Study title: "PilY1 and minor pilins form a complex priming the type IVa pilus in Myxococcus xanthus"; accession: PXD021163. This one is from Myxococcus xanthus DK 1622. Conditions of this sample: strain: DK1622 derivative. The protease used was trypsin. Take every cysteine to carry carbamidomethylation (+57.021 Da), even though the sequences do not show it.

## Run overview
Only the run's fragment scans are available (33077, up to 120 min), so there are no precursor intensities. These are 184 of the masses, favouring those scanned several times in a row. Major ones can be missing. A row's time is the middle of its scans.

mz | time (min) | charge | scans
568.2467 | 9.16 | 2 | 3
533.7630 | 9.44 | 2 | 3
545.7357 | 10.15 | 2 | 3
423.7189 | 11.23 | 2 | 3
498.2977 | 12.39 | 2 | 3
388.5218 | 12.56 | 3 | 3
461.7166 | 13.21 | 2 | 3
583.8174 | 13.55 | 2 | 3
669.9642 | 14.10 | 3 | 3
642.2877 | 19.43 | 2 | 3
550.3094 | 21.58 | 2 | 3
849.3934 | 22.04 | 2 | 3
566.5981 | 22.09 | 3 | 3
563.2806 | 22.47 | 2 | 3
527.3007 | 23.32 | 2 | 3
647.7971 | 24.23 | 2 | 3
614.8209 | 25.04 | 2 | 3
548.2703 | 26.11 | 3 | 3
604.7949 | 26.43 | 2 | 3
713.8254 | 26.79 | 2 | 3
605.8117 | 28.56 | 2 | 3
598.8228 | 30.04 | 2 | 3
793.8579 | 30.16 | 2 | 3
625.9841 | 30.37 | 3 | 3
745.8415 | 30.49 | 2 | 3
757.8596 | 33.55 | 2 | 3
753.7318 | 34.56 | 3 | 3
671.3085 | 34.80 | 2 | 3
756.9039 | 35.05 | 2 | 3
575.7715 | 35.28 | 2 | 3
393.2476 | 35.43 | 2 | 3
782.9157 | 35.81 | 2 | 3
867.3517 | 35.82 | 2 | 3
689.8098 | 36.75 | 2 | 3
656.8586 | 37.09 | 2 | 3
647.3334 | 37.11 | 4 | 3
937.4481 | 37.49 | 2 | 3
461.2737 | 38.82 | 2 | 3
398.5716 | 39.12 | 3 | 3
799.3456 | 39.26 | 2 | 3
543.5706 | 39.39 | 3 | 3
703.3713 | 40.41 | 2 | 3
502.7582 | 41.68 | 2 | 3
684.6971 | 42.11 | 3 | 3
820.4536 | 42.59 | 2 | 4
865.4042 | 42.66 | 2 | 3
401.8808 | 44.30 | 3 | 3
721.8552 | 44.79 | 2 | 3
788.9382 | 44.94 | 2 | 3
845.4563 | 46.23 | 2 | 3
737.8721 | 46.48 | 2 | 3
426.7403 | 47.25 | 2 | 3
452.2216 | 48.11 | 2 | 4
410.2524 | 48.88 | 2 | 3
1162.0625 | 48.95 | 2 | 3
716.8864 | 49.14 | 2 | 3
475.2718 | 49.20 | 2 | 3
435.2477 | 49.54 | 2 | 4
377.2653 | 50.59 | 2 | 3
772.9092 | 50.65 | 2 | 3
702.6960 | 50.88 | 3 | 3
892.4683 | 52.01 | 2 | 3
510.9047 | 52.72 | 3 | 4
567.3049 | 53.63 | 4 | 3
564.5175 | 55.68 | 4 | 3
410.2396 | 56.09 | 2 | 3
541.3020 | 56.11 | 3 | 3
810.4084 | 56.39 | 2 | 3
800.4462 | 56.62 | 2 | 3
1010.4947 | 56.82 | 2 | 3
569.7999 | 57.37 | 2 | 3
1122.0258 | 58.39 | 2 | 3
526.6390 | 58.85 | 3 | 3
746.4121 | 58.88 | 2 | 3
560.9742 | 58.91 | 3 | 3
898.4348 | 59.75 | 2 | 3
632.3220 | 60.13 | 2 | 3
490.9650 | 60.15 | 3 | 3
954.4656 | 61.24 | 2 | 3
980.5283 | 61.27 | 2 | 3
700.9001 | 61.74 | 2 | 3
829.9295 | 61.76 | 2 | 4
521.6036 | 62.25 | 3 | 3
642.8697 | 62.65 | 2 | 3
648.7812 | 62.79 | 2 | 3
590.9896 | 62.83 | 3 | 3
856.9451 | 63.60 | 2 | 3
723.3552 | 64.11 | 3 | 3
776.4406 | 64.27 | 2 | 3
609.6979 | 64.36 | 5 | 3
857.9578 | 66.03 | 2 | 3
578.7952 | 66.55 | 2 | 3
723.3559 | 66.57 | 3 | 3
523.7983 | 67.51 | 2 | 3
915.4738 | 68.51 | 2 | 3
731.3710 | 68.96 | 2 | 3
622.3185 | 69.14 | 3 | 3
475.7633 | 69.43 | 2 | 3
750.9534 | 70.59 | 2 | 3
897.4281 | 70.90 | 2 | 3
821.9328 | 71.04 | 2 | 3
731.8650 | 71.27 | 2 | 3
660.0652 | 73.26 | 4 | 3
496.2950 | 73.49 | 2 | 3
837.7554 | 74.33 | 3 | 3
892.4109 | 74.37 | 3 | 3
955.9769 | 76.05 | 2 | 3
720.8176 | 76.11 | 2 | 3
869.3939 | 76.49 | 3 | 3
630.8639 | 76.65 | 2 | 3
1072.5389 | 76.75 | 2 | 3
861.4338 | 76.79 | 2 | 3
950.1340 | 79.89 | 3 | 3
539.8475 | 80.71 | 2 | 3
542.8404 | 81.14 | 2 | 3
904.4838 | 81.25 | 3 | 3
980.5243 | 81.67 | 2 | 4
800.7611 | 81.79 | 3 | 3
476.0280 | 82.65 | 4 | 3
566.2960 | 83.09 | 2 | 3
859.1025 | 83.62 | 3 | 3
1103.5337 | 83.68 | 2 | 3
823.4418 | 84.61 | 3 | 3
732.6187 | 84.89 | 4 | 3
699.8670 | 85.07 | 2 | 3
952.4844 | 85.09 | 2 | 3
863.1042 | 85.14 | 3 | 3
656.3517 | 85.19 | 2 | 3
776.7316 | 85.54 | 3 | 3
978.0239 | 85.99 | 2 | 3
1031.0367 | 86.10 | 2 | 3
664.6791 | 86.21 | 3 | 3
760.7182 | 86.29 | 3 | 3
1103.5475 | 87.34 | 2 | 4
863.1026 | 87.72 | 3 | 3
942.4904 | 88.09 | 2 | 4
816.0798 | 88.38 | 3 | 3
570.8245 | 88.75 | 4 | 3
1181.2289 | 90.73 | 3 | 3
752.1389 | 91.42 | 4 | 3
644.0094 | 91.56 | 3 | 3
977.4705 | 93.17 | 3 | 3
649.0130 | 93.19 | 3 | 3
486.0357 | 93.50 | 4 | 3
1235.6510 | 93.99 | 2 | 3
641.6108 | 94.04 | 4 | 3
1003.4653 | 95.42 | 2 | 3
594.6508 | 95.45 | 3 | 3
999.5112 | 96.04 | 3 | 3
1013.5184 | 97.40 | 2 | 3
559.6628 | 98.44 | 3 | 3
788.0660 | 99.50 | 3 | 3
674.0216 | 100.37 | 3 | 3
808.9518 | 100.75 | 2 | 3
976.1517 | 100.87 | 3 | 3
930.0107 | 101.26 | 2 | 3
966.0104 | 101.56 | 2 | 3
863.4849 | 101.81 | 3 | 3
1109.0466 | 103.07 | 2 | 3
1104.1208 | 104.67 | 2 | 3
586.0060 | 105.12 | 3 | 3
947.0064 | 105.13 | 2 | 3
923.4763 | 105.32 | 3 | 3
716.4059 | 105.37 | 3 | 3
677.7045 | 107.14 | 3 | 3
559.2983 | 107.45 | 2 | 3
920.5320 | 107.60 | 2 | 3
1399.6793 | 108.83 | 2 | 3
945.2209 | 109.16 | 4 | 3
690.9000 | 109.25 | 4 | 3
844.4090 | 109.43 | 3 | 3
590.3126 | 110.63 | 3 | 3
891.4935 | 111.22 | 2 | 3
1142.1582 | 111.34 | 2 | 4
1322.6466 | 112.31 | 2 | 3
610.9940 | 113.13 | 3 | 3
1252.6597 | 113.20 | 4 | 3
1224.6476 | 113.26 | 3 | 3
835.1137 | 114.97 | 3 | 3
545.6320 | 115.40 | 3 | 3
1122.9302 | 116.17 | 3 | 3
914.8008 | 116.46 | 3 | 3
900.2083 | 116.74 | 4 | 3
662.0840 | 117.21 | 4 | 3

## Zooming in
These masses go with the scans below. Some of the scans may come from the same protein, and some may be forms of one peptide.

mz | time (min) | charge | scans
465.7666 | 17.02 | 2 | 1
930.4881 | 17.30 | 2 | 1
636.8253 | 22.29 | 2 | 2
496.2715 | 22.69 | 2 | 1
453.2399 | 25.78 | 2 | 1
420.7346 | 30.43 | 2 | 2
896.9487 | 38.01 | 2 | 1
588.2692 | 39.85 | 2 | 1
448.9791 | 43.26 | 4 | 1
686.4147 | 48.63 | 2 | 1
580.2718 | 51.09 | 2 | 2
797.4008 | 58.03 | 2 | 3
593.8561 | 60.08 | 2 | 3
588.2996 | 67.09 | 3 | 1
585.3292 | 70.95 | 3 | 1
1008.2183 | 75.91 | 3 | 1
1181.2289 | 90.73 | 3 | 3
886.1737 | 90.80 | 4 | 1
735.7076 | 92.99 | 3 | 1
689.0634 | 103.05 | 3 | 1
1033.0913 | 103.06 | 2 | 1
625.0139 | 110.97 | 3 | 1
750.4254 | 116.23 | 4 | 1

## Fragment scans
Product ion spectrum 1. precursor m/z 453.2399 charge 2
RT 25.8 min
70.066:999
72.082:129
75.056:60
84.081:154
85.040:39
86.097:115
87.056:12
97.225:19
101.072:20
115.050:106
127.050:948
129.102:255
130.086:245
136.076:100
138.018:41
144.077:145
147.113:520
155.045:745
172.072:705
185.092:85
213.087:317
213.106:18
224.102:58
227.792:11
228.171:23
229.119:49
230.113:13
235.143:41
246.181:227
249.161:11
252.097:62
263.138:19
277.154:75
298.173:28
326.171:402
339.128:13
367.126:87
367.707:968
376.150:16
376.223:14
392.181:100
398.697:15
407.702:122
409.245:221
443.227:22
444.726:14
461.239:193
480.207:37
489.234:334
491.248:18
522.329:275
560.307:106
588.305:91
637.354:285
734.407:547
Identified fragments:
  70.07 P immonium
  72.08 V immonium
  84.08 K-NH3 immonium
  86.10 L/I immonium
  87.06 N immonium
  129.10 y1-H2O
  130.09 y1-NH3
  136.08 Y immonium
  144.08 a2
  147.11 y1
  155.05 b2-NH3
  172.07 b2
  185.09 internal PD-CO
  213.09 internal PD
  228.17 y2-H2O
  229.12 internal DL
  235.14 internal YV-CO
  246.18 y2
  249.16 internal LY-CO
  252.10 b3-NH3
  263.14 internal YV
  277.15 internal LY
  326.17 internal PDL
  367.13 b4-NH3
  367.71 y6 2+
  376.22 internal LYV
  392.18 internal DLY
  409.25 y3
  444.73 prec-NH3 2+
  480.21 b5-NH3
  489.23 internal PDLY
  491.25 internal DLYV
  522.33 y4
  588.31 internal PDLYV
  637.35 y5
  734.41 y6
ID: GNPDLYVK
Certainty: 0.99
Next best: nothing close
Source protein: Matrix-associated zinc metalloprotease FibA (fibA, Q1CZD2)

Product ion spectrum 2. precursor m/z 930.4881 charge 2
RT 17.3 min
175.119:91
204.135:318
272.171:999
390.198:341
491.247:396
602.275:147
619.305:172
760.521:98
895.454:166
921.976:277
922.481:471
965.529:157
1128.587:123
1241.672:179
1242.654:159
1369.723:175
Identified fragments:
  204.14 y2
  390.20 y4
  491.25 y5
  602.28 y6-NH3
  619.31 y6
  895.45 y8
  921.98 prec-NH3 2+
  922.48 prec-NH3 2+ 13C
  965.53 b9
  1128.59 b10
  1241.67 b11
  1369.72 b12
ID: RPGQGKNNIYIQTGEGK
Certainty: 0.90
Next best: nothing close
Source protein: Matrix-associated zinc metalloprotease FibA (fibA, Q1CZD2)

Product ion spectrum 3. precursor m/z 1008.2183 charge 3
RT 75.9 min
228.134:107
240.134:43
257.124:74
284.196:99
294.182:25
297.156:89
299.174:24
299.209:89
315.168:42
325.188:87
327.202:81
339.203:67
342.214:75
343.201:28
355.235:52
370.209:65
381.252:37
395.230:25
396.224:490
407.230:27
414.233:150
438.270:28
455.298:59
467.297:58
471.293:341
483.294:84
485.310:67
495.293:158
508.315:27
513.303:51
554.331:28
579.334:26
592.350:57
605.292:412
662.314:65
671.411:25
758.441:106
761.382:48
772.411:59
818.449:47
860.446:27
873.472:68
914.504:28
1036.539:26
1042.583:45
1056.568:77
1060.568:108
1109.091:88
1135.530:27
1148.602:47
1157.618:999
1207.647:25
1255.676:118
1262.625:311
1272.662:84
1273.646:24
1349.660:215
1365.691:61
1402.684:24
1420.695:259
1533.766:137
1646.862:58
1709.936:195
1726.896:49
Identified fragments:
  228.13 b3
  294.18 internal PVP
  299.21 a4
  327.20 b4
  396.22 b5-H2O
  414.23 b5
  485.31 a6
  495.29 b6-H2O
  513.30 b6
  592.35 b7-H2O
  605.29 internal PPPPTD
  662.31 y7
  761.38 y8
  860.45 y9
  1056.57 y11
  1060.57 y21 2+
  1109.09 y22 2+
  1148.60 y23-H2O 2+
  1157.62 y12
  1255.68 y25 2+
  1709.94 y17
ID: AVGVSVPVPPPPTDPIVKDTPVVVSGGANEK
Certainty: 0.90
Next best: nothing close
Source protein: Matrix-associated zinc metalloprotease FibA (fibA, Q1CZD2)

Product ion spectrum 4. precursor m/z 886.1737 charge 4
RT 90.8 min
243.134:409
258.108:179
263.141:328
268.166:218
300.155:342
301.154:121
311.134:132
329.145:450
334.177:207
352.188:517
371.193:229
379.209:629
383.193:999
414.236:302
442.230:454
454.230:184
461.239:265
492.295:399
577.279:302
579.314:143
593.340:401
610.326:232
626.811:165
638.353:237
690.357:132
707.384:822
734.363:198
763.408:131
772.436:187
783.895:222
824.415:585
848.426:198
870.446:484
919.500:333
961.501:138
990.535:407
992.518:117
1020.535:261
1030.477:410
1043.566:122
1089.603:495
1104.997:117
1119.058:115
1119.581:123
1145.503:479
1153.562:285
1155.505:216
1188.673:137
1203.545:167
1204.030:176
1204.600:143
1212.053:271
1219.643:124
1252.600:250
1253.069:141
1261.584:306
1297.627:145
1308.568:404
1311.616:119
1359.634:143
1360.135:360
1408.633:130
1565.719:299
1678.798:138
Identified fragments:
  243.13 b2
  258.11 internal EGA
  263.14 internal VY
  268.17 internal APV
  300.16 b3
  329.15 internal EGAA
  371.19 b4
  379.21 y3
  383.19 internal PVAD
  414.24 a5
  442.23 b5
  492.30 y4
  579.31 internal PVADPV
  593.34 y5
  638.35 b7
  690.36 y6-NH3
  707.38 y6
  824.42 b9
  870.45 y7
  1020.54 b11
  1030.48 y8
  1145.50 y9
  1253.07 y21-NH3 2+
  1261.58 y21 2+
  1308.57 y10
  1359.63 y23 2+
  1360.14 y23 2+ 13C
  1408.63 y24-NH3 2+
  1565.72 y13
  1678.80 y14
ID: IEGAAPVADPVVNTNYDHLGTVYDCYNTLFGR
Certainty: 0.99
Next best: nothing close
Source protein: Matrix-associated zinc metalloprotease FibA (fibA, Q1CZD2)

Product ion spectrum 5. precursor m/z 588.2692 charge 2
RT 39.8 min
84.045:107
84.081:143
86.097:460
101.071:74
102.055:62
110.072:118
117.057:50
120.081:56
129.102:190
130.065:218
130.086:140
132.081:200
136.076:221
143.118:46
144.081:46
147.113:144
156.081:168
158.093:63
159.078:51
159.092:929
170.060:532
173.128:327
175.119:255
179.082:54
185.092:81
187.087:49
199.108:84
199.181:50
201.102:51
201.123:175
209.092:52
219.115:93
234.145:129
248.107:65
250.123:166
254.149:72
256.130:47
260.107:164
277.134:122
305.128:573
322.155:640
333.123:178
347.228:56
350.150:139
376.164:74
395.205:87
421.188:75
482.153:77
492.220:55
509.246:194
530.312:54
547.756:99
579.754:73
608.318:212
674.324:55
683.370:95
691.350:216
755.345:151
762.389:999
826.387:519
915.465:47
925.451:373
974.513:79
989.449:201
Identified fragments:
  136.08 Y immonium
  158.09 y1-NH3
  159.09 W immonium
  175.12 y1
  322.16 a2
  350.15 b2
  395.21 y3
  421.19 b3
  492.22 y4-NH3
  509.25 y4
  579.75 prec-NH3 2+
  608.32 y5
  691.35 y6-CH4SO
  755.35 y6
  762.39 y7-CH4SO
  826.39 y7
  925.45 y8-CH4SO
  989.45 y8
ID: WYAM[+15.9949]VNGYR
Certainty: 0.99
Next best: nothing close
Source protein: Matrix-associated zinc metalloprotease FibA (fibA, Q1CZD2)

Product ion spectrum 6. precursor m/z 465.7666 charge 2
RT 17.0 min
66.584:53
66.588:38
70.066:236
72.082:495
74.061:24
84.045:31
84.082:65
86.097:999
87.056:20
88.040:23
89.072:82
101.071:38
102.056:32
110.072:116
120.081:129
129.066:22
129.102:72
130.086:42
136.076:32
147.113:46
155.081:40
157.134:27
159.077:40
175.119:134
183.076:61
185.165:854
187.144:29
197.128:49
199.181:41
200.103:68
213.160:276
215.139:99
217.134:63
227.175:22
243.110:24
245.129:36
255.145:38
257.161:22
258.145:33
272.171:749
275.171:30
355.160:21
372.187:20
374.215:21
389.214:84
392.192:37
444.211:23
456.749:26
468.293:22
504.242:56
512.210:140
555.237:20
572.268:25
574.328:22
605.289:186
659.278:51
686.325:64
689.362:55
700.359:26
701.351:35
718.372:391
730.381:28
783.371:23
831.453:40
Identified fragments:
  72.08 V immonium
  74.06 T immonium
  84.05 Q-NH3 immonium
  84.08 K-NH3 immonium
  86.10 L/I immonium
  87.06 N immonium
  88.04 D immonium
  101.07 Q immonium
  129.10 y1-H2O
  130.09 y1-NH3
  147.11 y1
  185.17 a2
  187.14 internal LT-CO
  197.13 internal LT-H2O
  199.18 internal IL-CO
  213.16 b2
  215.14 internal LT
  227.18 internal IL
  243.11 internal NQ
  257.16 y2-H2O
  258.15 y2-NH3
  275.17 y2
  372.19 y3-NH3
  389.21 y3
  444.21 internal LTDN
  504.24 y4
  605.29 y5
  700.36 y6-H2O
  701.35 y6-NH3
  718.37 y6
  831.45 y7
ID: VILTDNQK
Certainty: 0.99
Next best: nothing close
Source protein: Matrix-associated zinc metalloprotease FibA (fibA, Q1CZD2)

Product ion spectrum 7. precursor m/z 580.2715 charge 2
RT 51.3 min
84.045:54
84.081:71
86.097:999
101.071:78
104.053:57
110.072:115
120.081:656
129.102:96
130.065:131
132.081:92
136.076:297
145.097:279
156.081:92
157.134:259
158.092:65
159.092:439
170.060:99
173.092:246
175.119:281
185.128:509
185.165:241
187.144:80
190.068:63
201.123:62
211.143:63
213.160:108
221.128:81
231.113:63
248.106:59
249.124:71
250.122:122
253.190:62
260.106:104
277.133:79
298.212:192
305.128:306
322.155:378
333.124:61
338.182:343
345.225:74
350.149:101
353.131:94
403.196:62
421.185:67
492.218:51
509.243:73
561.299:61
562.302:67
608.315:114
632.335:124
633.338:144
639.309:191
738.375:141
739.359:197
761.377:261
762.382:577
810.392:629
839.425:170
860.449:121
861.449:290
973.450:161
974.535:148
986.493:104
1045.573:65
Compared with scan 5, this peptide measures about 16.00 Da lighter. Shared peaks include that scan's b2, b3, y1, y4 and y5. Moved by the same mass: that scan's y6 to 739.36, y7 to 810.39, y8 to 973.45.
Identified fragments:
  104.05 M immonium
  136.08 Y immonium
  158.09 y1-NH3
  159.09 W immonium
  175.12 y1
  322.16 a2
  338.18 y2
  350.15 b2
  421.19 b3
  492.22 y4-NH3
  509.24 y4
  608.32 y5
  739.36 y6
  810.39 y7
  973.45 y8
ID: WYAMVNGYR
Certainty: 0.99
Next best: nothing close
Source protein: Matrix-associated zinc metalloprotease FibA (fibA, Q1CZD2)
Likely also present: LALVEASEGIR/2 at m/z 579.33, with b2 185.13, b3 298.21, y3 345.23, y5 561.30, y6 632.34, y7 761.38, y8 860.45

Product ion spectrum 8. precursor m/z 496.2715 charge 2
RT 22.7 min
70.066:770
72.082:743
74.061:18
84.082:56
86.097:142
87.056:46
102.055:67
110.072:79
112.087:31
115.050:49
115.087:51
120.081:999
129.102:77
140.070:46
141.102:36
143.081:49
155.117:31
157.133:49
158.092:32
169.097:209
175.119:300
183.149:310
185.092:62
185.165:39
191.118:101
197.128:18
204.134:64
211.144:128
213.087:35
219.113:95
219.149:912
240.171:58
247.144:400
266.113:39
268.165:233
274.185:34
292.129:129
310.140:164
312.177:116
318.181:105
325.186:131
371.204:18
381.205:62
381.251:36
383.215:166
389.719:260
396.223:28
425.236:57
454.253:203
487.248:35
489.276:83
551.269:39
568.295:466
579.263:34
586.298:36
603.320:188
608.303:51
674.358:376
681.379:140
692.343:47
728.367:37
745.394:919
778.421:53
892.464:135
Identified fragments:
  72.08 V immonium
  74.06 T immonium
  87.06 N immonium
  112.09 R-NH3 immonium
  115.09 internal AA-CO
  120.08 F immonium
  143.08 internal AA
  158.09 y1-NH3
  175.12 y1
  191.12 internal FA-CO
  219.11 internal FA
  219.15 a2
  247.14 b2
  274.19 y2
  318.18 b3
  371.20 b4-H2O
  489.28 y4
  586.30 b6-H2O
  603.32 y5
  674.36 y6
  728.37 y7-NH3
  745.39 y7
  892.46 y8
ID: VFAANTNVR
Certainty: 0.99
Next best: nothing close
Source protein: Matrix-associated zinc metalloprotease FibA (fibA, Q1CZD2)

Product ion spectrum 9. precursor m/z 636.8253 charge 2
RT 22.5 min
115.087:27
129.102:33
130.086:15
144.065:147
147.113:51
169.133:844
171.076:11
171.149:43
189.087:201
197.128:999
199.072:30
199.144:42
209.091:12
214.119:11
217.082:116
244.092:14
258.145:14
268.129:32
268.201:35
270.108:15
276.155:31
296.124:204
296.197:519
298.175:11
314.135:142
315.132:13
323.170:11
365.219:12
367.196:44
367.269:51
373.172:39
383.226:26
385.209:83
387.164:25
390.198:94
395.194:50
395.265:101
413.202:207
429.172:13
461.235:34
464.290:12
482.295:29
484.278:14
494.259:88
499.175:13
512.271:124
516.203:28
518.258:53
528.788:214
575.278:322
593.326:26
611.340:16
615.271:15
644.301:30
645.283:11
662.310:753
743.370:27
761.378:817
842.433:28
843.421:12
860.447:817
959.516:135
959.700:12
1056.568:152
Relative to scan 3, this peptide measures about 1750.00 Da lighter. Shared peaks include scan 3's y7, y8, y9 and y11.
Identified fragments:
  129.10 y1-H2O
  130.09 y1-NH3
  147.11 y1
  169.13 internal PV-CO
  171.15 internal VV-CO
  189.09 a2
  197.13 internal PV
  199.07 b2-H2O
  199.14 internal VV
  217.08 b2
  244.09 internal NE
  258.15 y2-H2O
  276.16 y2
  296.12 b3-H2O
  296.20 internal PVV
  298.18 internal TPV
  314.14 b3
  315.13 internal ANE
  373.17 y3-NH3
  385.21 a4
  390.20 y3
  395.19 b4-H2O
  395.27 internal PVVV
  413.20 b4
  461.24 y4
  482.30 internal PVVVS
  484.28 a5
  494.26 b5-H2O
  512.27 b5
  518.26 y5
  528.79 y11 2+
  575.28 y6
  593.33 b6-H2O
  611.34 b6
  644.30 y7-H2O
  645.28 y7-NH3
  662.31 y7
  743.37 y8-H2O
  761.38 y8
  842.43 y9-H2O
  843.42 y9-NH3
  860.45 y9
  959.52 y10
  1056.57 y11
ID: DTPVVVSGGANEK
Certainty: 0.99
Next best: nothing close
Source protein: Matrix-associated zinc metalloprotease FibA (fibA, Q1CZD2)

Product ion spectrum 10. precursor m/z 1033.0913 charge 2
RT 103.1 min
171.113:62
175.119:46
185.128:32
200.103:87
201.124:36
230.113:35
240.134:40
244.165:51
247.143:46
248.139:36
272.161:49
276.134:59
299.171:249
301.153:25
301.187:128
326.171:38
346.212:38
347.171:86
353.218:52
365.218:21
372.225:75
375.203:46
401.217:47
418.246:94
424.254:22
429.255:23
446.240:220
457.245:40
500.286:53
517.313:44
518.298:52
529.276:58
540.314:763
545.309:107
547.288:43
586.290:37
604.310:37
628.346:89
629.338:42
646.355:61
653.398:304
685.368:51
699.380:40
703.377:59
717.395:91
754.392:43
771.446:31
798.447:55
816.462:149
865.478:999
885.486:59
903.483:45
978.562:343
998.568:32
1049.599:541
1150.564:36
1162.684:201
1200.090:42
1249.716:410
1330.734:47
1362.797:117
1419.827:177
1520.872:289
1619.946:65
Identified fragments:
  171.11 b2
  185.13 internal IA
  200.10 internal AQ
  201.12 internal VT
  240.13 internal PAA
  244.17 y2
  247.14 internal FV
  248.14 internal QF-CO
  272.16 internal TGL
  276.13 internal QF
  299.17 b3
  301.19 y3
  326.17 internal LPD
  347.17 internal AQF
  353.22 internal IPAA
  372.23 y4
  375.20 internal QFV
  418.25 a4
  446.24 b4
  517.31 a5
  540.31 y6
  545.31 b5
  628.35 b6-H2O
  646.36 b6
  653.40 y7
  685.37 b7-H2O
  703.38 b7
  798.45 b8-H2O
  816.46 b8
  865.48 y9
  885.49 b9-H2O
  978.56 y10
  998.57 b10-H2O
  1049.60 y11
  1162.68 y12
  1249.72 y13
  1362.80 y14
  1419.83 y15
  1520.87 y16
  1619.95 y17
ID: VAQFVTGLSIALPDIPAAGPK
Certainty: 0.99
Next best: nothing close
Source protein: Matrix-associated zinc metalloprotease FibA (fibA, Q1CZD2)

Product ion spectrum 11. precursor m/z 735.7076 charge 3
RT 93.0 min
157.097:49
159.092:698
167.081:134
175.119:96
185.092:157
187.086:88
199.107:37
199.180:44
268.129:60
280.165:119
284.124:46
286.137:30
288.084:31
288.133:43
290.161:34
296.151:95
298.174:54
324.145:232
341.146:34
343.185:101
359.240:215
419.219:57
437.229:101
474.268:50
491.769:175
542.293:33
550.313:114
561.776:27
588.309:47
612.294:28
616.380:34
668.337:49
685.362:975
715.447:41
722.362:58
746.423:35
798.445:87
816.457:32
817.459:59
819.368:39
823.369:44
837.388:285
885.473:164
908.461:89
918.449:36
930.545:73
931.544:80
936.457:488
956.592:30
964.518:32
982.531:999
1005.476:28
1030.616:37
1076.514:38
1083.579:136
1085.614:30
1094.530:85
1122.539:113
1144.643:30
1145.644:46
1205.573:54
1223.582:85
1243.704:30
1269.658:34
Identified fragments:
  157.10 internal PS-CO
  159.09 W immonium
  167.08 internal PS-H2O
  175.12 y1
  185.09 internal PS
  199.11 internal TP
  280.17 internal PSI-H2O
  286.14 internal IGD
  288.08 internal GDD
  288.13 internal WT
  296.15 a2
  298.17 internal PSI
  324.15 b2
  343.19 y6 2+
  359.24 y3
  419.22 b3-H2O
  437.23 b3
  474.27 y4
  491.77 y9 2+
  542.29 y10 2+
  550.31 b4
  561.78 b9 2+
  588.31 y5
  612.29 b10 2+
  668.34 y6-NH3
  685.36 y6
  722.36 b6
  798.45 y7
  837.39 b7
  885.47 y8
  908.46 a8
  918.45 b8-H2O
  936.46 b8
  964.52 y9-H2O
  982.53 y9
  1083.58 y10
  1122.54 b9
  1205.57 b10-H2O
  1223.58 b10
  1269.66 y11
ID: HWLIGDDVWTPSIPNDALR
Certainty: 0.99
Next best: nothing close
Source protein: Matrix-associated zinc metalloprotease FibA (fibA, Q1CZD2)

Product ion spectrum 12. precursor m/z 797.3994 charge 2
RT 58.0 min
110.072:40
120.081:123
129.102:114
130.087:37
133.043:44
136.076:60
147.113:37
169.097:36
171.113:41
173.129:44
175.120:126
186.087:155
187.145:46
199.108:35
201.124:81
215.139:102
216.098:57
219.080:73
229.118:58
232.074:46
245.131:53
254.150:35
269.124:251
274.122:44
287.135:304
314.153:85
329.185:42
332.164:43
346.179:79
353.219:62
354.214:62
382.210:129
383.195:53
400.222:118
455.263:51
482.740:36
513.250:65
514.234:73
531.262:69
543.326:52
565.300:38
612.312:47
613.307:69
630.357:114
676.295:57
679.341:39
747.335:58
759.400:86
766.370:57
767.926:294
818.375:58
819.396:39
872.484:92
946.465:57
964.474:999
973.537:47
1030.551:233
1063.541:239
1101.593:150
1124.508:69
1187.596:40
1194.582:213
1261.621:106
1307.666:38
Identified fragments:
  120.08 F immonium
  129.10 y1-H2O
  130.09 y1-NH3
  147.11 y1
  171.11 internal PT-CO
  186.09 b2
  187.15 internal TL-CO
  199.11 internal PT
  201.12 y2-NH3
  215.14 internal TL
  216.10 internal NT
  245.13 internal LM
  269.12 b3-H2O
  287.14 b3
  346.18 internal TLM
  382.21 b4-H2O
  383.20 b4-NH3
  400.22 b4
  482.74 y9 2+
  513.25 b5-H2O
  514.23 b5-NH3
  531.26 b5
  565.30 y5
  612.31 b6-H2O
  613.31 b6-NH3
  676.30 internal PTSNFE
  679.34 y6
  766.37 y7
  946.47 y9-H2O
  964.47 y9
  1063.54 y10
  1194.58 y11
  1307.67 y12
ID: ANTLMVPTSNFEAAK
Certainty: 0.99
Next best: nothing close
Source protein: Matrix-associated zinc metalloprotease FibA (fibA, Q1CZD2)

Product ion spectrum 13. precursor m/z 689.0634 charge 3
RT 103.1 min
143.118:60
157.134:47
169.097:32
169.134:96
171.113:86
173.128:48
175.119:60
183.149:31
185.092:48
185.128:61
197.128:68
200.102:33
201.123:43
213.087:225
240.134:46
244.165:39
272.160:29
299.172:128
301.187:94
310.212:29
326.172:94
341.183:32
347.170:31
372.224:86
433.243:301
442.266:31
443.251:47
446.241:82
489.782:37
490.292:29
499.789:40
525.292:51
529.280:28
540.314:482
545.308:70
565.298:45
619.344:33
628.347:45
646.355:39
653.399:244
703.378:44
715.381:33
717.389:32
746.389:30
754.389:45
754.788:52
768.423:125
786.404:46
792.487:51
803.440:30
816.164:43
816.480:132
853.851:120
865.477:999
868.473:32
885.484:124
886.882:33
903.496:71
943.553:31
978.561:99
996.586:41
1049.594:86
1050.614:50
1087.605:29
Same neutral mass as scan 10, at another charge and at about the same time. Recurring here: that scan's y2, y3, y4, y6, y7, y9, y10 and y11.
Identified fragments:
  143.12 a2
  157.13 internal IA-CO
  169.10 internal PA
  171.11 b2
  173.13 internal VT-CO
  185.09 internal PD-CO
  185.13 internal IA
  200.10 internal AQ
  201.12 internal VT
  213.09 internal PD
  240.13 internal PAA
  244.17 y2
  272.16 internal TGL
  299.17 b3
  301.19 y3
  326.17 internal LPD
  347.17 internal AQF
  372.22 y4
  433.24 y9 2+
  446.24 b4
  489.78 y10 2+
  540.31 y6
  545.31 b5
  565.30 internal PDIPAA
  628.35 b6-H2O
  646.36 b6
  653.40 y7
  703.38 b7
  768.42 y8
  865.48 y9
  885.48 b9-H2O
  903.50 b9
  978.56 y10
  1049.59 y11
  1087.61 b11
ID: VAQFVTGLSIALPDIPAAGPK
Certainty: 0.99
Next best: nothing close
Source protein: Matrix-associated zinc metalloprotease FibA (fibA, Q1CZD2)

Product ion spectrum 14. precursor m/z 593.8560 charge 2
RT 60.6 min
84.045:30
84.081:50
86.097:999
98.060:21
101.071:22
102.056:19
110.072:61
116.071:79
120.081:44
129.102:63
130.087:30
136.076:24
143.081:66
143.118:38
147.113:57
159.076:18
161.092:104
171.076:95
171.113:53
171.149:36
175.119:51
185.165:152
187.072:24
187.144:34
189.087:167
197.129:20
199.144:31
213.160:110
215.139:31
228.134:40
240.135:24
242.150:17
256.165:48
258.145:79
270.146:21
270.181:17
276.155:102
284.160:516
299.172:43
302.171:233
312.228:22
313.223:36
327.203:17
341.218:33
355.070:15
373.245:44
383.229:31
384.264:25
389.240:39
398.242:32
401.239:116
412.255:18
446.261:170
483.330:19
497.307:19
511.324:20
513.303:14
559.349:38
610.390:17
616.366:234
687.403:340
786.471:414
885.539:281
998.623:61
Identified fragments:
  84.05 E-H2O immonium
  84.08 K-NH3 immonium
  86.10 L/I immonium
  102.06 E immonium
  129.10 y1-H2O
  130.09 y1-NH3
  143.12 internal VA-CO
  147.11 y1
  161.09 a2
  171.08 b2-H2O
  171.11 internal VA
  171.15 internal VV-CO
  185.17 internal IV-CO
  187.14 internal TI-CO
  189.09 b2
  197.13 internal TI-H2O
  199.14 internal VV
  213.16 internal IV
  215.14 internal TI
  228.13 internal VAG
  242.15 internal AGI
  258.15 y2-H2O
  270.18 internal VVA
  276.16 y2
  284.16 b3-H2O
  299.17 internal AGIG
  302.17 b3
  312.23 internal IVV
  327.20 internal VVAG
  341.22 internal VAGI
  373.25 a4
  383.23 b4-H2O
  389.24 y3
  401.24 b4
  446.26 y4
  559.35 y5
  616.37 y6
  687.40 y7
  786.47 y8
  885.54 y9
  998.62 y10
ID: STIVVAGIGIEK
Certainty: 0.99
Next best: nothing close
Source protein: Matrix-associated zinc metalloprotease FibA (fibA, Q1CZD2)

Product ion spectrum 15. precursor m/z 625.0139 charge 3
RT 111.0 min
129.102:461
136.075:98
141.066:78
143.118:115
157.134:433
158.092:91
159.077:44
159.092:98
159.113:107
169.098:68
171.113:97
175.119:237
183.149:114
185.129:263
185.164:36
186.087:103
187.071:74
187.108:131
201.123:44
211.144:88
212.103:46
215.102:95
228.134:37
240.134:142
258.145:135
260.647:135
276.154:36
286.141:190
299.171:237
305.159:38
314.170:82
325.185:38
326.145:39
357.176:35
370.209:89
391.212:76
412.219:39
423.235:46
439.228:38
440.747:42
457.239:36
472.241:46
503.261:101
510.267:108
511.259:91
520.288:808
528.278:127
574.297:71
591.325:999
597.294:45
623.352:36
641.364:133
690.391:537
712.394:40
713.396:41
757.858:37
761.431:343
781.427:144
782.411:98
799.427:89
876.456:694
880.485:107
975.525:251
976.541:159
Identified fragments:
  141.07 internal AS-H2O
  143.12 internal AV-CO
  157.13 a2
  158.09 y1-NH3
  159.08 internal AS
  159.11 internal SV-CO
  169.10 internal AP
  171.11 internal AV
  175.12 y1
  185.13 b2
  186.09 internal NA
  187.07 internal DA
  187.11 internal SV
  215.10 internal VD
  228.13 internal LN
  240.13 internal ASV-H2O
  258.15 internal ASV
  260.65 y4 2+
  286.14 internal VDA
  299.17 b3
  305.16 y2-NH3
  314.17 internal VVD
  357.18 internal DAVA
  370.21 b4
  423.24 y3
  439.23 b5-H2O
  457.24 b5
  503.26 y4-NH3
  510.27 b6-H2O
  520.29 y4
  528.28 b6
  574.30 y5-NH3
  591.33 y5
  623.35 b7-H2O
  641.36 b7
  690.39 y6
  712.39 b8
  761.43 y7
  781.43 b9-H2O
  782.41 b9-NH3
  799.43 b9
  876.46 y8
  880.49 b10-H2O
  975.53 y9
ID: ALNASALASVVDAVAPTFR
Certainty: 0.99
Next best: nothing close
Source protein: Matrix-associated zinc metalloprotease FibA (fibA, Q1CZD2)

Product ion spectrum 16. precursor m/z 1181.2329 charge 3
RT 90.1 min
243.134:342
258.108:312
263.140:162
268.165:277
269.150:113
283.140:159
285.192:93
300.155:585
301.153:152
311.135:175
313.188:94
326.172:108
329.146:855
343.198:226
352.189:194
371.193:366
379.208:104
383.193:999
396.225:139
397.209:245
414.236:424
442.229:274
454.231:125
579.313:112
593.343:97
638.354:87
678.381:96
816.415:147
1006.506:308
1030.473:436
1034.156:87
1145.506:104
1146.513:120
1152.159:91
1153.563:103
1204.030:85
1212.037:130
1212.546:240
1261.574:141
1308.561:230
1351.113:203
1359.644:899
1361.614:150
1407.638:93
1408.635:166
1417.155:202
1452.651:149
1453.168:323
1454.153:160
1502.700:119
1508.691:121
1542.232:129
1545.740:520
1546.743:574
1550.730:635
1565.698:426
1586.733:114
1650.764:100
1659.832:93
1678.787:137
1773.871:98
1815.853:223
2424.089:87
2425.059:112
Same neutral mass as scan 4, in a different charge state. The peaks in common include scan 4's y5, y8, y9, y10, y13, y14, y21 2+ and y23 2+.
Identified fragments:
  243.13 b2
  258.11 internal EGA
  263.14 internal VY
  268.17 internal APV
  300.16 b3
  313.19 internal VVN
  329.15 internal EGAA
  343.20 a4
  371.19 b4
  379.21 y3
  383.19 internal PVAD
  414.24 a5
  442.23 b5
  579.31 internal PVADPV
  593.34 y5
  638.35 b7
  1030.47 y8
  1145.51 y9
  1146.51 y19-NH3 2+
  1212.04 y20 2+
  1212.55 y20 2+ 13C
  1261.57 y21 2+
  1308.56 y10
  1351.11 y23-NH3 2+
  1359.64 y23 2+
  1407.64 y11
  1408.64 y24-NH3 2+
  1417.16 y24 2+
  1452.65 y25 2+
  1508.69 y12
  1542.23 y27-NH3 2+
  1550.73 y27 2+
  1565.70 y13
  1678.79 y14
  1815.85 y15
ID: IEGAAPVADPVVNTNYDHLGTVYDCYNTLFGR
Certainty: 0.99
Next best: nothing close
Source protein: Matrix-associated zinc metalloprotease FibA (fibA, Q1CZD2)

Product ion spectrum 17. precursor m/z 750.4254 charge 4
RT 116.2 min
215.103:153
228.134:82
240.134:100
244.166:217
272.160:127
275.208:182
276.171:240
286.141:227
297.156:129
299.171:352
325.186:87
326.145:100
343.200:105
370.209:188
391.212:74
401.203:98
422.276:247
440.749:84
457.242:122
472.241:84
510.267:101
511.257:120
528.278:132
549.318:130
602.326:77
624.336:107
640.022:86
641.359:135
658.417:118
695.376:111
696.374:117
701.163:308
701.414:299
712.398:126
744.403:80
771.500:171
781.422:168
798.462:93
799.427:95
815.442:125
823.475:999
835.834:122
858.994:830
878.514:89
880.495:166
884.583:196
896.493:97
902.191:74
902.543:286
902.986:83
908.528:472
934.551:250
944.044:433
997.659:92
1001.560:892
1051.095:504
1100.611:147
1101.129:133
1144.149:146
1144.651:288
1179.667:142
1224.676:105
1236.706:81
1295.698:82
Against scan 15, this peptide measures about 1125.65 Da heavier. Recurring here: that scan's b3, b4, b5, b6, b7, b8 and b9. Shifted by that mass, divided by the ion's charge: scan 15's y4 2+ to 823.48 (y14 2+ here).
Identified fragments:
  215.10 internal VD
  228.13 internal LN
  272.16 internal SAL
  275.21 y2
  276.17 internal FK
  286.14 internal VDA
  299.17 b3
  343.20 internal ASAL
  370.21 b4
  401.20 internal SVVD
  422.28 y3
  457.24 b5
  510.27 b6-H2O
  528.28 b6
  549.32 y14 3+
  624.34 b7-NH3
  641.36 b7
  695.38 b8-NH3
  712.40 b8
  744.40 internal PTFRLE
  781.42 b9-H2O
  799.43 b9
  823.48 y14 2+
  858.99 y15 2+
  880.50 b10-H2O
  902.54 y8
  908.53 y16 2+
  944.04 y17 2+
  1001.56 y18 2+
  1051.10 y19 2+
  1144.15 y21 2+
  1144.65 y21 2+ 13C
  1179.67 y22 2+
ID: ALNASALASVVDAVAPTFRLEPGNLVFKK
Certainty: 0.99
Next best: nothing close
Source protein: Matrix-associated zinc metalloprotease FibA (fibA, Q1CZD2)

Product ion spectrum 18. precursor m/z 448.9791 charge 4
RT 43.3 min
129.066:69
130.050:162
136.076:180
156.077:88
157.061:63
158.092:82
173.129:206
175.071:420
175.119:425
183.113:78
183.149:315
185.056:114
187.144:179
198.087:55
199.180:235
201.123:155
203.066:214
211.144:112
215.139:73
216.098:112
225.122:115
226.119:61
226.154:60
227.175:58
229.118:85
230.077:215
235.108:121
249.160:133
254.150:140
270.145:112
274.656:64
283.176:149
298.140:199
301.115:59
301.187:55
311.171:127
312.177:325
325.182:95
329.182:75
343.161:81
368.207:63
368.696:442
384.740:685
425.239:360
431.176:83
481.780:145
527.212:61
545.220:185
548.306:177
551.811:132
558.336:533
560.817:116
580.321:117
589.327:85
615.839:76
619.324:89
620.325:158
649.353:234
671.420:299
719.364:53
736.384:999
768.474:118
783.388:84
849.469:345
Identified fragments:
  129.07 internal AG
  158.09 y1-NH3
  173.13 internal SI-CO
  175.07 a2
  175.12 y1
  183.11 internal SI-H2O
  185.06 b2-H2O
  187.14 internal TL-CO
  198.09 internal GGT-H2O
  199.18 internal LI-CO
  201.12 internal SI
  203.07 b2
  215.14 internal TL
  216.10 internal GGT
  225.12 y3 2+
  227.18 internal LI
  229.12 internal ID
  230.08 internal DN
  274.66 y4 2+
  298.14 b3-H2O
  301.12 internal DNA
  312.18 y2
  325.18 y5 2+
  329.18 internal GGTL
  343.16 internal IDN
  368.70 y6 2+
  425.24 y7 2+
  431.18 b4
  481.78 y8 2+
  527.21 b5-H2O
  545.22 b5
  548.31 y4
  551.81 y10-H2O 2+
  560.82 y10 2+
  580.32 y11-H2O 2+
  589.33 y11 2+
  615.84 y12-H2O 2+
  649.35 y5
  719.36 y6-NH3
  736.38 y6
  849.47 y7
ID: DSIDNAGGTLISTVHHR
Certainty: 0.99
Next best: nothing close
Source protein: Matrix-associated zinc metalloprotease FibA (fibA, Q1CZD2)

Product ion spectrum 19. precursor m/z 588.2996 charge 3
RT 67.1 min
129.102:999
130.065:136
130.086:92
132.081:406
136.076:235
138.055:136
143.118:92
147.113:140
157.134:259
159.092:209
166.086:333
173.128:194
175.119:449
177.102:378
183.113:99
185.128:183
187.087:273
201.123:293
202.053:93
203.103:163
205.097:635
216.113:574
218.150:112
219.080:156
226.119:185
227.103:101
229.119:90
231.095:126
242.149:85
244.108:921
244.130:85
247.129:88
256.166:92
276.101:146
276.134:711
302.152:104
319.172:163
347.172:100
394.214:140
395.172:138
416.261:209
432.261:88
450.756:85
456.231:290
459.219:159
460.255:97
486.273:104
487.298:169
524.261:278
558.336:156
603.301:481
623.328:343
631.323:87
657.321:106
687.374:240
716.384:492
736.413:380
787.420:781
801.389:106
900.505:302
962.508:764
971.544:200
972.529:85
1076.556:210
Identified fragments:
  136.08 Y immonium
  159.09 W immonium
  175.12 y1
  216.11 a2
  244.11 b2
  459.22 internal TDKN
  524.26 y3
  623.33 y4
  736.41 y5
  801.39 b7
  962.51 y7
  1076.56 y8
ID: GWVTDKNPELVYWR
Certainty: 0.99
Next best: nothing close
Source protein: Matrix-associated zinc metalloprotease FibA (fibA, Q1CZD2)
Likely also present: VGM[+15.9949]KPLFDGLEAAGIAR/3 at m/z 587.65, with y4 416.26, y5 487.30, y6 558.34, y7 687.37

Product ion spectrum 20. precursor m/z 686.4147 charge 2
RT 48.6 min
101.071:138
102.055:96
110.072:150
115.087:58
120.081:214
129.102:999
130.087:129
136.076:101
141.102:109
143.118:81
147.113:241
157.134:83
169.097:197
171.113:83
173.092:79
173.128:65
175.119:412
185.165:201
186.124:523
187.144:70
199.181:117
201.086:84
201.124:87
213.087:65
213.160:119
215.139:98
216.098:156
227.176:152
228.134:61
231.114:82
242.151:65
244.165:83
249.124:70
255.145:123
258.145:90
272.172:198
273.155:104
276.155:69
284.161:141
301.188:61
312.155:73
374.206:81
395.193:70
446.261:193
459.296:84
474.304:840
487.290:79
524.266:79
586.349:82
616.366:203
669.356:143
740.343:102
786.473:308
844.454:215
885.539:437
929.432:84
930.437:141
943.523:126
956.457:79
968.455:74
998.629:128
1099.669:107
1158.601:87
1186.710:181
Relative to scan 14, the neutral mass is about 185.12 Da heavier. Shared peaks include that scan's y1, y2, y4, y6, y8, y9 and y10. Moved by the same mass: scan 14's b2 to 374.21 (b4 here), b3 to 487.29 (b5 here), b4 to 586.35 (b6 here).
Identified fragments:
  102.06 E immonium
  129.10 y1-H2O
  130.09 y1-NH3
  147.11 y1
  169.10 b2-NH3
  186.12 b2
  228.13 internal VAG
  242.15 internal AGI
  255.15 b3-H2O
  258.15 y2-H2O
  273.16 b3
  276.16 y2
  374.21 b4
  446.26 y4
  459.30 a5
  487.29 b5
  586.35 b6
  616.37 y6
  786.47 y8
  885.54 y9
  998.63 y10
  1099.67 y11
  1186.71 y12
ID: GKSTIVVAGIGIEK
Certainty: 0.99
Next best: nothing close
Source protein: Matrix-associated zinc metalloprotease FibA (fibA, Q1CZD2)

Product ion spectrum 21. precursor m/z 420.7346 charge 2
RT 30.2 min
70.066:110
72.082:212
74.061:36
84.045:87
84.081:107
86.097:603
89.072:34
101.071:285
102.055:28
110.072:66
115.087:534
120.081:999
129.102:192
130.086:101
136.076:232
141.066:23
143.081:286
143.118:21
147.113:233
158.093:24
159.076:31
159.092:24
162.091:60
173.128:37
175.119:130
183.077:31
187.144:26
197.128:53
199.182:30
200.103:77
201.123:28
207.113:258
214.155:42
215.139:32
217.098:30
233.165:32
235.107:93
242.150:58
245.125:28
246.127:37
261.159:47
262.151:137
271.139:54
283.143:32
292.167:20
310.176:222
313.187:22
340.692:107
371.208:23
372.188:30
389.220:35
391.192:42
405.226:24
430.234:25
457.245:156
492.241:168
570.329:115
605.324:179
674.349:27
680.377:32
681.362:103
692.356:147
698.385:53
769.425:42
Identified fragments:
  84.05 Q-NH3 immonium
  84.08 K-NH3 immonium
  86.10 L/I immonium
  101.07 Q immonium
  115.09 a2
  120.08 F immonium
  129.10 y1-H2O
  130.09 y1-NH3
  136.08 Y immonium
  143.08 b2
  147.11 y1
  200.10 internal AQ
  214.16 internal QI-CO
  233.17 internal IF-CO
  242.15 internal QI
  261.16 internal IF
  271.14 b3
  292.17 y2-H2O
  310.18 y2
  313.19 internal AQI
  389.22 internal QIF
  457.25 y3
  570.33 y4
  681.36 y5-NH3
  698.39 y5
  769.43 y6
ID: AAQIFYK
Certainty: 0.99
Next best: nothing close
Source protein: Matrix-associated zinc metalloprotease FibA (fibA, Q1CZD2)
Likely also present: FSLTESR/2 at m/z 420.22, with y1 175.12, b2 235.11, y2 262.15, y3 391.19, y4 492.24, y5 605.32, y6 692.36

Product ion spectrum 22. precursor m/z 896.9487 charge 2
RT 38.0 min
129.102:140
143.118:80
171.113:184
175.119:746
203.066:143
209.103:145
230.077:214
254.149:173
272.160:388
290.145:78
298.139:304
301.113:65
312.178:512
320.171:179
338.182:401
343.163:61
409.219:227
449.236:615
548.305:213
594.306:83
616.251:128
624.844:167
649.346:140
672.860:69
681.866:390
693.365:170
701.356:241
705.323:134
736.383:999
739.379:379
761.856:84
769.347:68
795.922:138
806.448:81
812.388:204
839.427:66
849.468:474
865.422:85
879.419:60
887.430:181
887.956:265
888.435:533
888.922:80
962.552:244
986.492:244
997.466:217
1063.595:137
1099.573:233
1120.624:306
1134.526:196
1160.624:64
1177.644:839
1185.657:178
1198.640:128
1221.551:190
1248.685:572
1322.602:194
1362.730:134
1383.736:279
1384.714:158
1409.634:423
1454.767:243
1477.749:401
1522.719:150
Same neutral mass as scan 18, in a different charge state, but 5 min earlier. The peaks in common include scan 18's b2, y1, y2, y4, y5, y6 and y7.
Identified fragments:
  175.12 y1
  203.07 b2
  230.08 internal DN
  254.15 internal GTL-H2O
  272.16 internal GTL
  298.14 b3-H2O
  301.11 internal DNA
  312.18 y2
  320.17 internal TVH-H2O
  338.18 internal TVH
  343.16 internal IDN
  449.24 y3
  548.31 y4
  616.25 b6
  624.84 y12 2+
  649.35 y5
  672.86 y13-H2O 2+
  681.87 y13 2+
  736.38 y6
  739.38 y14 2+
  795.92 y15 2+
  849.47 y7
  888.44 prec-NH3 2+
  962.55 y8
  1063.60 y9
  1120.62 y10
  1160.62 y11-NH3
  1177.64 y11
  1248.69 y12
  1362.73 y13
  1477.75 y14
ID: DSIDNAGGTLISTVHHR
Certainty: 0.99
Next best: nothing close
Source protein: Matrix-associated zinc metalloprotease FibA (fibA, Q1CZD2)

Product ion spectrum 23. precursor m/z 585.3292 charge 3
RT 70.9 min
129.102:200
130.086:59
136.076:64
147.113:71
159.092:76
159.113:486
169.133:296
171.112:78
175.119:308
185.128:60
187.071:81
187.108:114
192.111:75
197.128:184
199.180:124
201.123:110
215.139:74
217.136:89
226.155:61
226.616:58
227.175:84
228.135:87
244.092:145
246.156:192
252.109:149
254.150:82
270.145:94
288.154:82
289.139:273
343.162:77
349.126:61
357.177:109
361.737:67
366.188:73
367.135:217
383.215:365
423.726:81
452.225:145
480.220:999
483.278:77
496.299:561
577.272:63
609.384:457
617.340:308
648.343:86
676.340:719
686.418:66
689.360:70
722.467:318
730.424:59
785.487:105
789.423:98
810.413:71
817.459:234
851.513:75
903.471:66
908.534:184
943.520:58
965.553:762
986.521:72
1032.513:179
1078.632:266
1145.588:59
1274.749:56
Identified fragments:
  169.13 internal PV-CO
  171.11 internal LG
  175.12 y1
  187.07 internal GE
  192.11 y3 2+
  197.13 internal PV
  199.18 internal LI-CO
  227.18 internal LI
  228.14 internal LGG
  244.09 internal GGE
  246.16 y2
  252.11 b2
  289.14 b5 2+
  343.16 internal NDI
  349.13 b3-H2O
  357.18 internal LGGE
  361.74 y6 2+
  366.19 y3-NH3
  367.14 b3
  383.22 y3
  423.73 b8 2+
  452.23 a4
  480.22 b4
  483.28 y9 2+
  496.30 y4
  577.27 b5
  609.38 y5
  648.34 a6
  676.34 b6
  722.47 y6
  789.42 b7
  851.51 y7
  903.47 b9
  908.53 y8
  965.55 y9
  1032.51 b10
  1078.63 y10
  1145.59 b11
  1274.75 y12
ID: HNDIPVLGGELILHAR
Certainty: 0.99
Next best: nothing close
Source protein: Matrix-associated zinc metalloprotease FibA (fibA, Q1CZD2)

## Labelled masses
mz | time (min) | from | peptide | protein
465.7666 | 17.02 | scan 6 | VILTDNQK | fibA
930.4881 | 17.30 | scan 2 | RPGQGKNNIYIQTGEGK | fibA
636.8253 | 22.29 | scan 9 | DTPVVVSGGANEK | fibA
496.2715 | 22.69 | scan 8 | VFAANTNVR | fibA
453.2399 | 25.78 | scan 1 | GNPDLYVK | fibA
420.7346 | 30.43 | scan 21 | AAQIFYK | fibA
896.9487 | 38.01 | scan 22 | DSIDNAGGTLISTVHHR | fibA
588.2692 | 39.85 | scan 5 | WYAM[+15.9949]VNGYR | fibA
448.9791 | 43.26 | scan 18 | DSIDNAGGTLISTVHHR | fibA
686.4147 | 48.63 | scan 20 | GKSTIVVAGIGIEK | fibA
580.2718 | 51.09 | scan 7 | WYAMVNGYR | fibA
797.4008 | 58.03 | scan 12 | ANTLMVPTSNFEAAK | fibA
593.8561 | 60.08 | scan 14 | STIVVAGIGIEK | fibA
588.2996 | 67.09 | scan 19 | GWVTDKNPELVYWR | fibA
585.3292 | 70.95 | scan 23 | HNDIPVLGGELILHAR | fibA
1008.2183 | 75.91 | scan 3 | AVGVSVPVPPPPTDPIVKDTPVVVSGGANEK | fibA
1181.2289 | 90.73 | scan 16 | IEGAAPVADPVVNTNYDHLGTVYDCYNTLFGR | fibA
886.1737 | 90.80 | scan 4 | IEGAAPVADPVVNTNYDHLGTVYDCYNTLFGR | fibA
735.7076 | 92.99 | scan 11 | HWLIGDDVWTPSIPNDALR | fibA
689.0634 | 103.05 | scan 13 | VAQFVTGLSIALPDIPAAGPK | fibA
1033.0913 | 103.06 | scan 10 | VAQFVTGLSIALPDIPAAGPK | fibA
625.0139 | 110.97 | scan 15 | ALNASALASVVDAVAPTFR | fibA
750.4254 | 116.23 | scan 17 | ALNASALASVVDAVAPTFRLEPGNLVFKK | fibA

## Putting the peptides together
- Scans 1, 2, 3, 4, 5, 6, 7, 8, 9, 10, 11, 12, 13, 14, 15, 16, 17, 18, 19, 20, 21, 22 and 23: 19 peptides of Matrix-associated zinc metalloprotease FibA (fibA, Q1CZD2). These scans cover residues 48-105, 122-137, 141-149, 178-191, 258-306, 389-407, 454-489, 515-545, 608-616 and 661-685 of its 744 residues.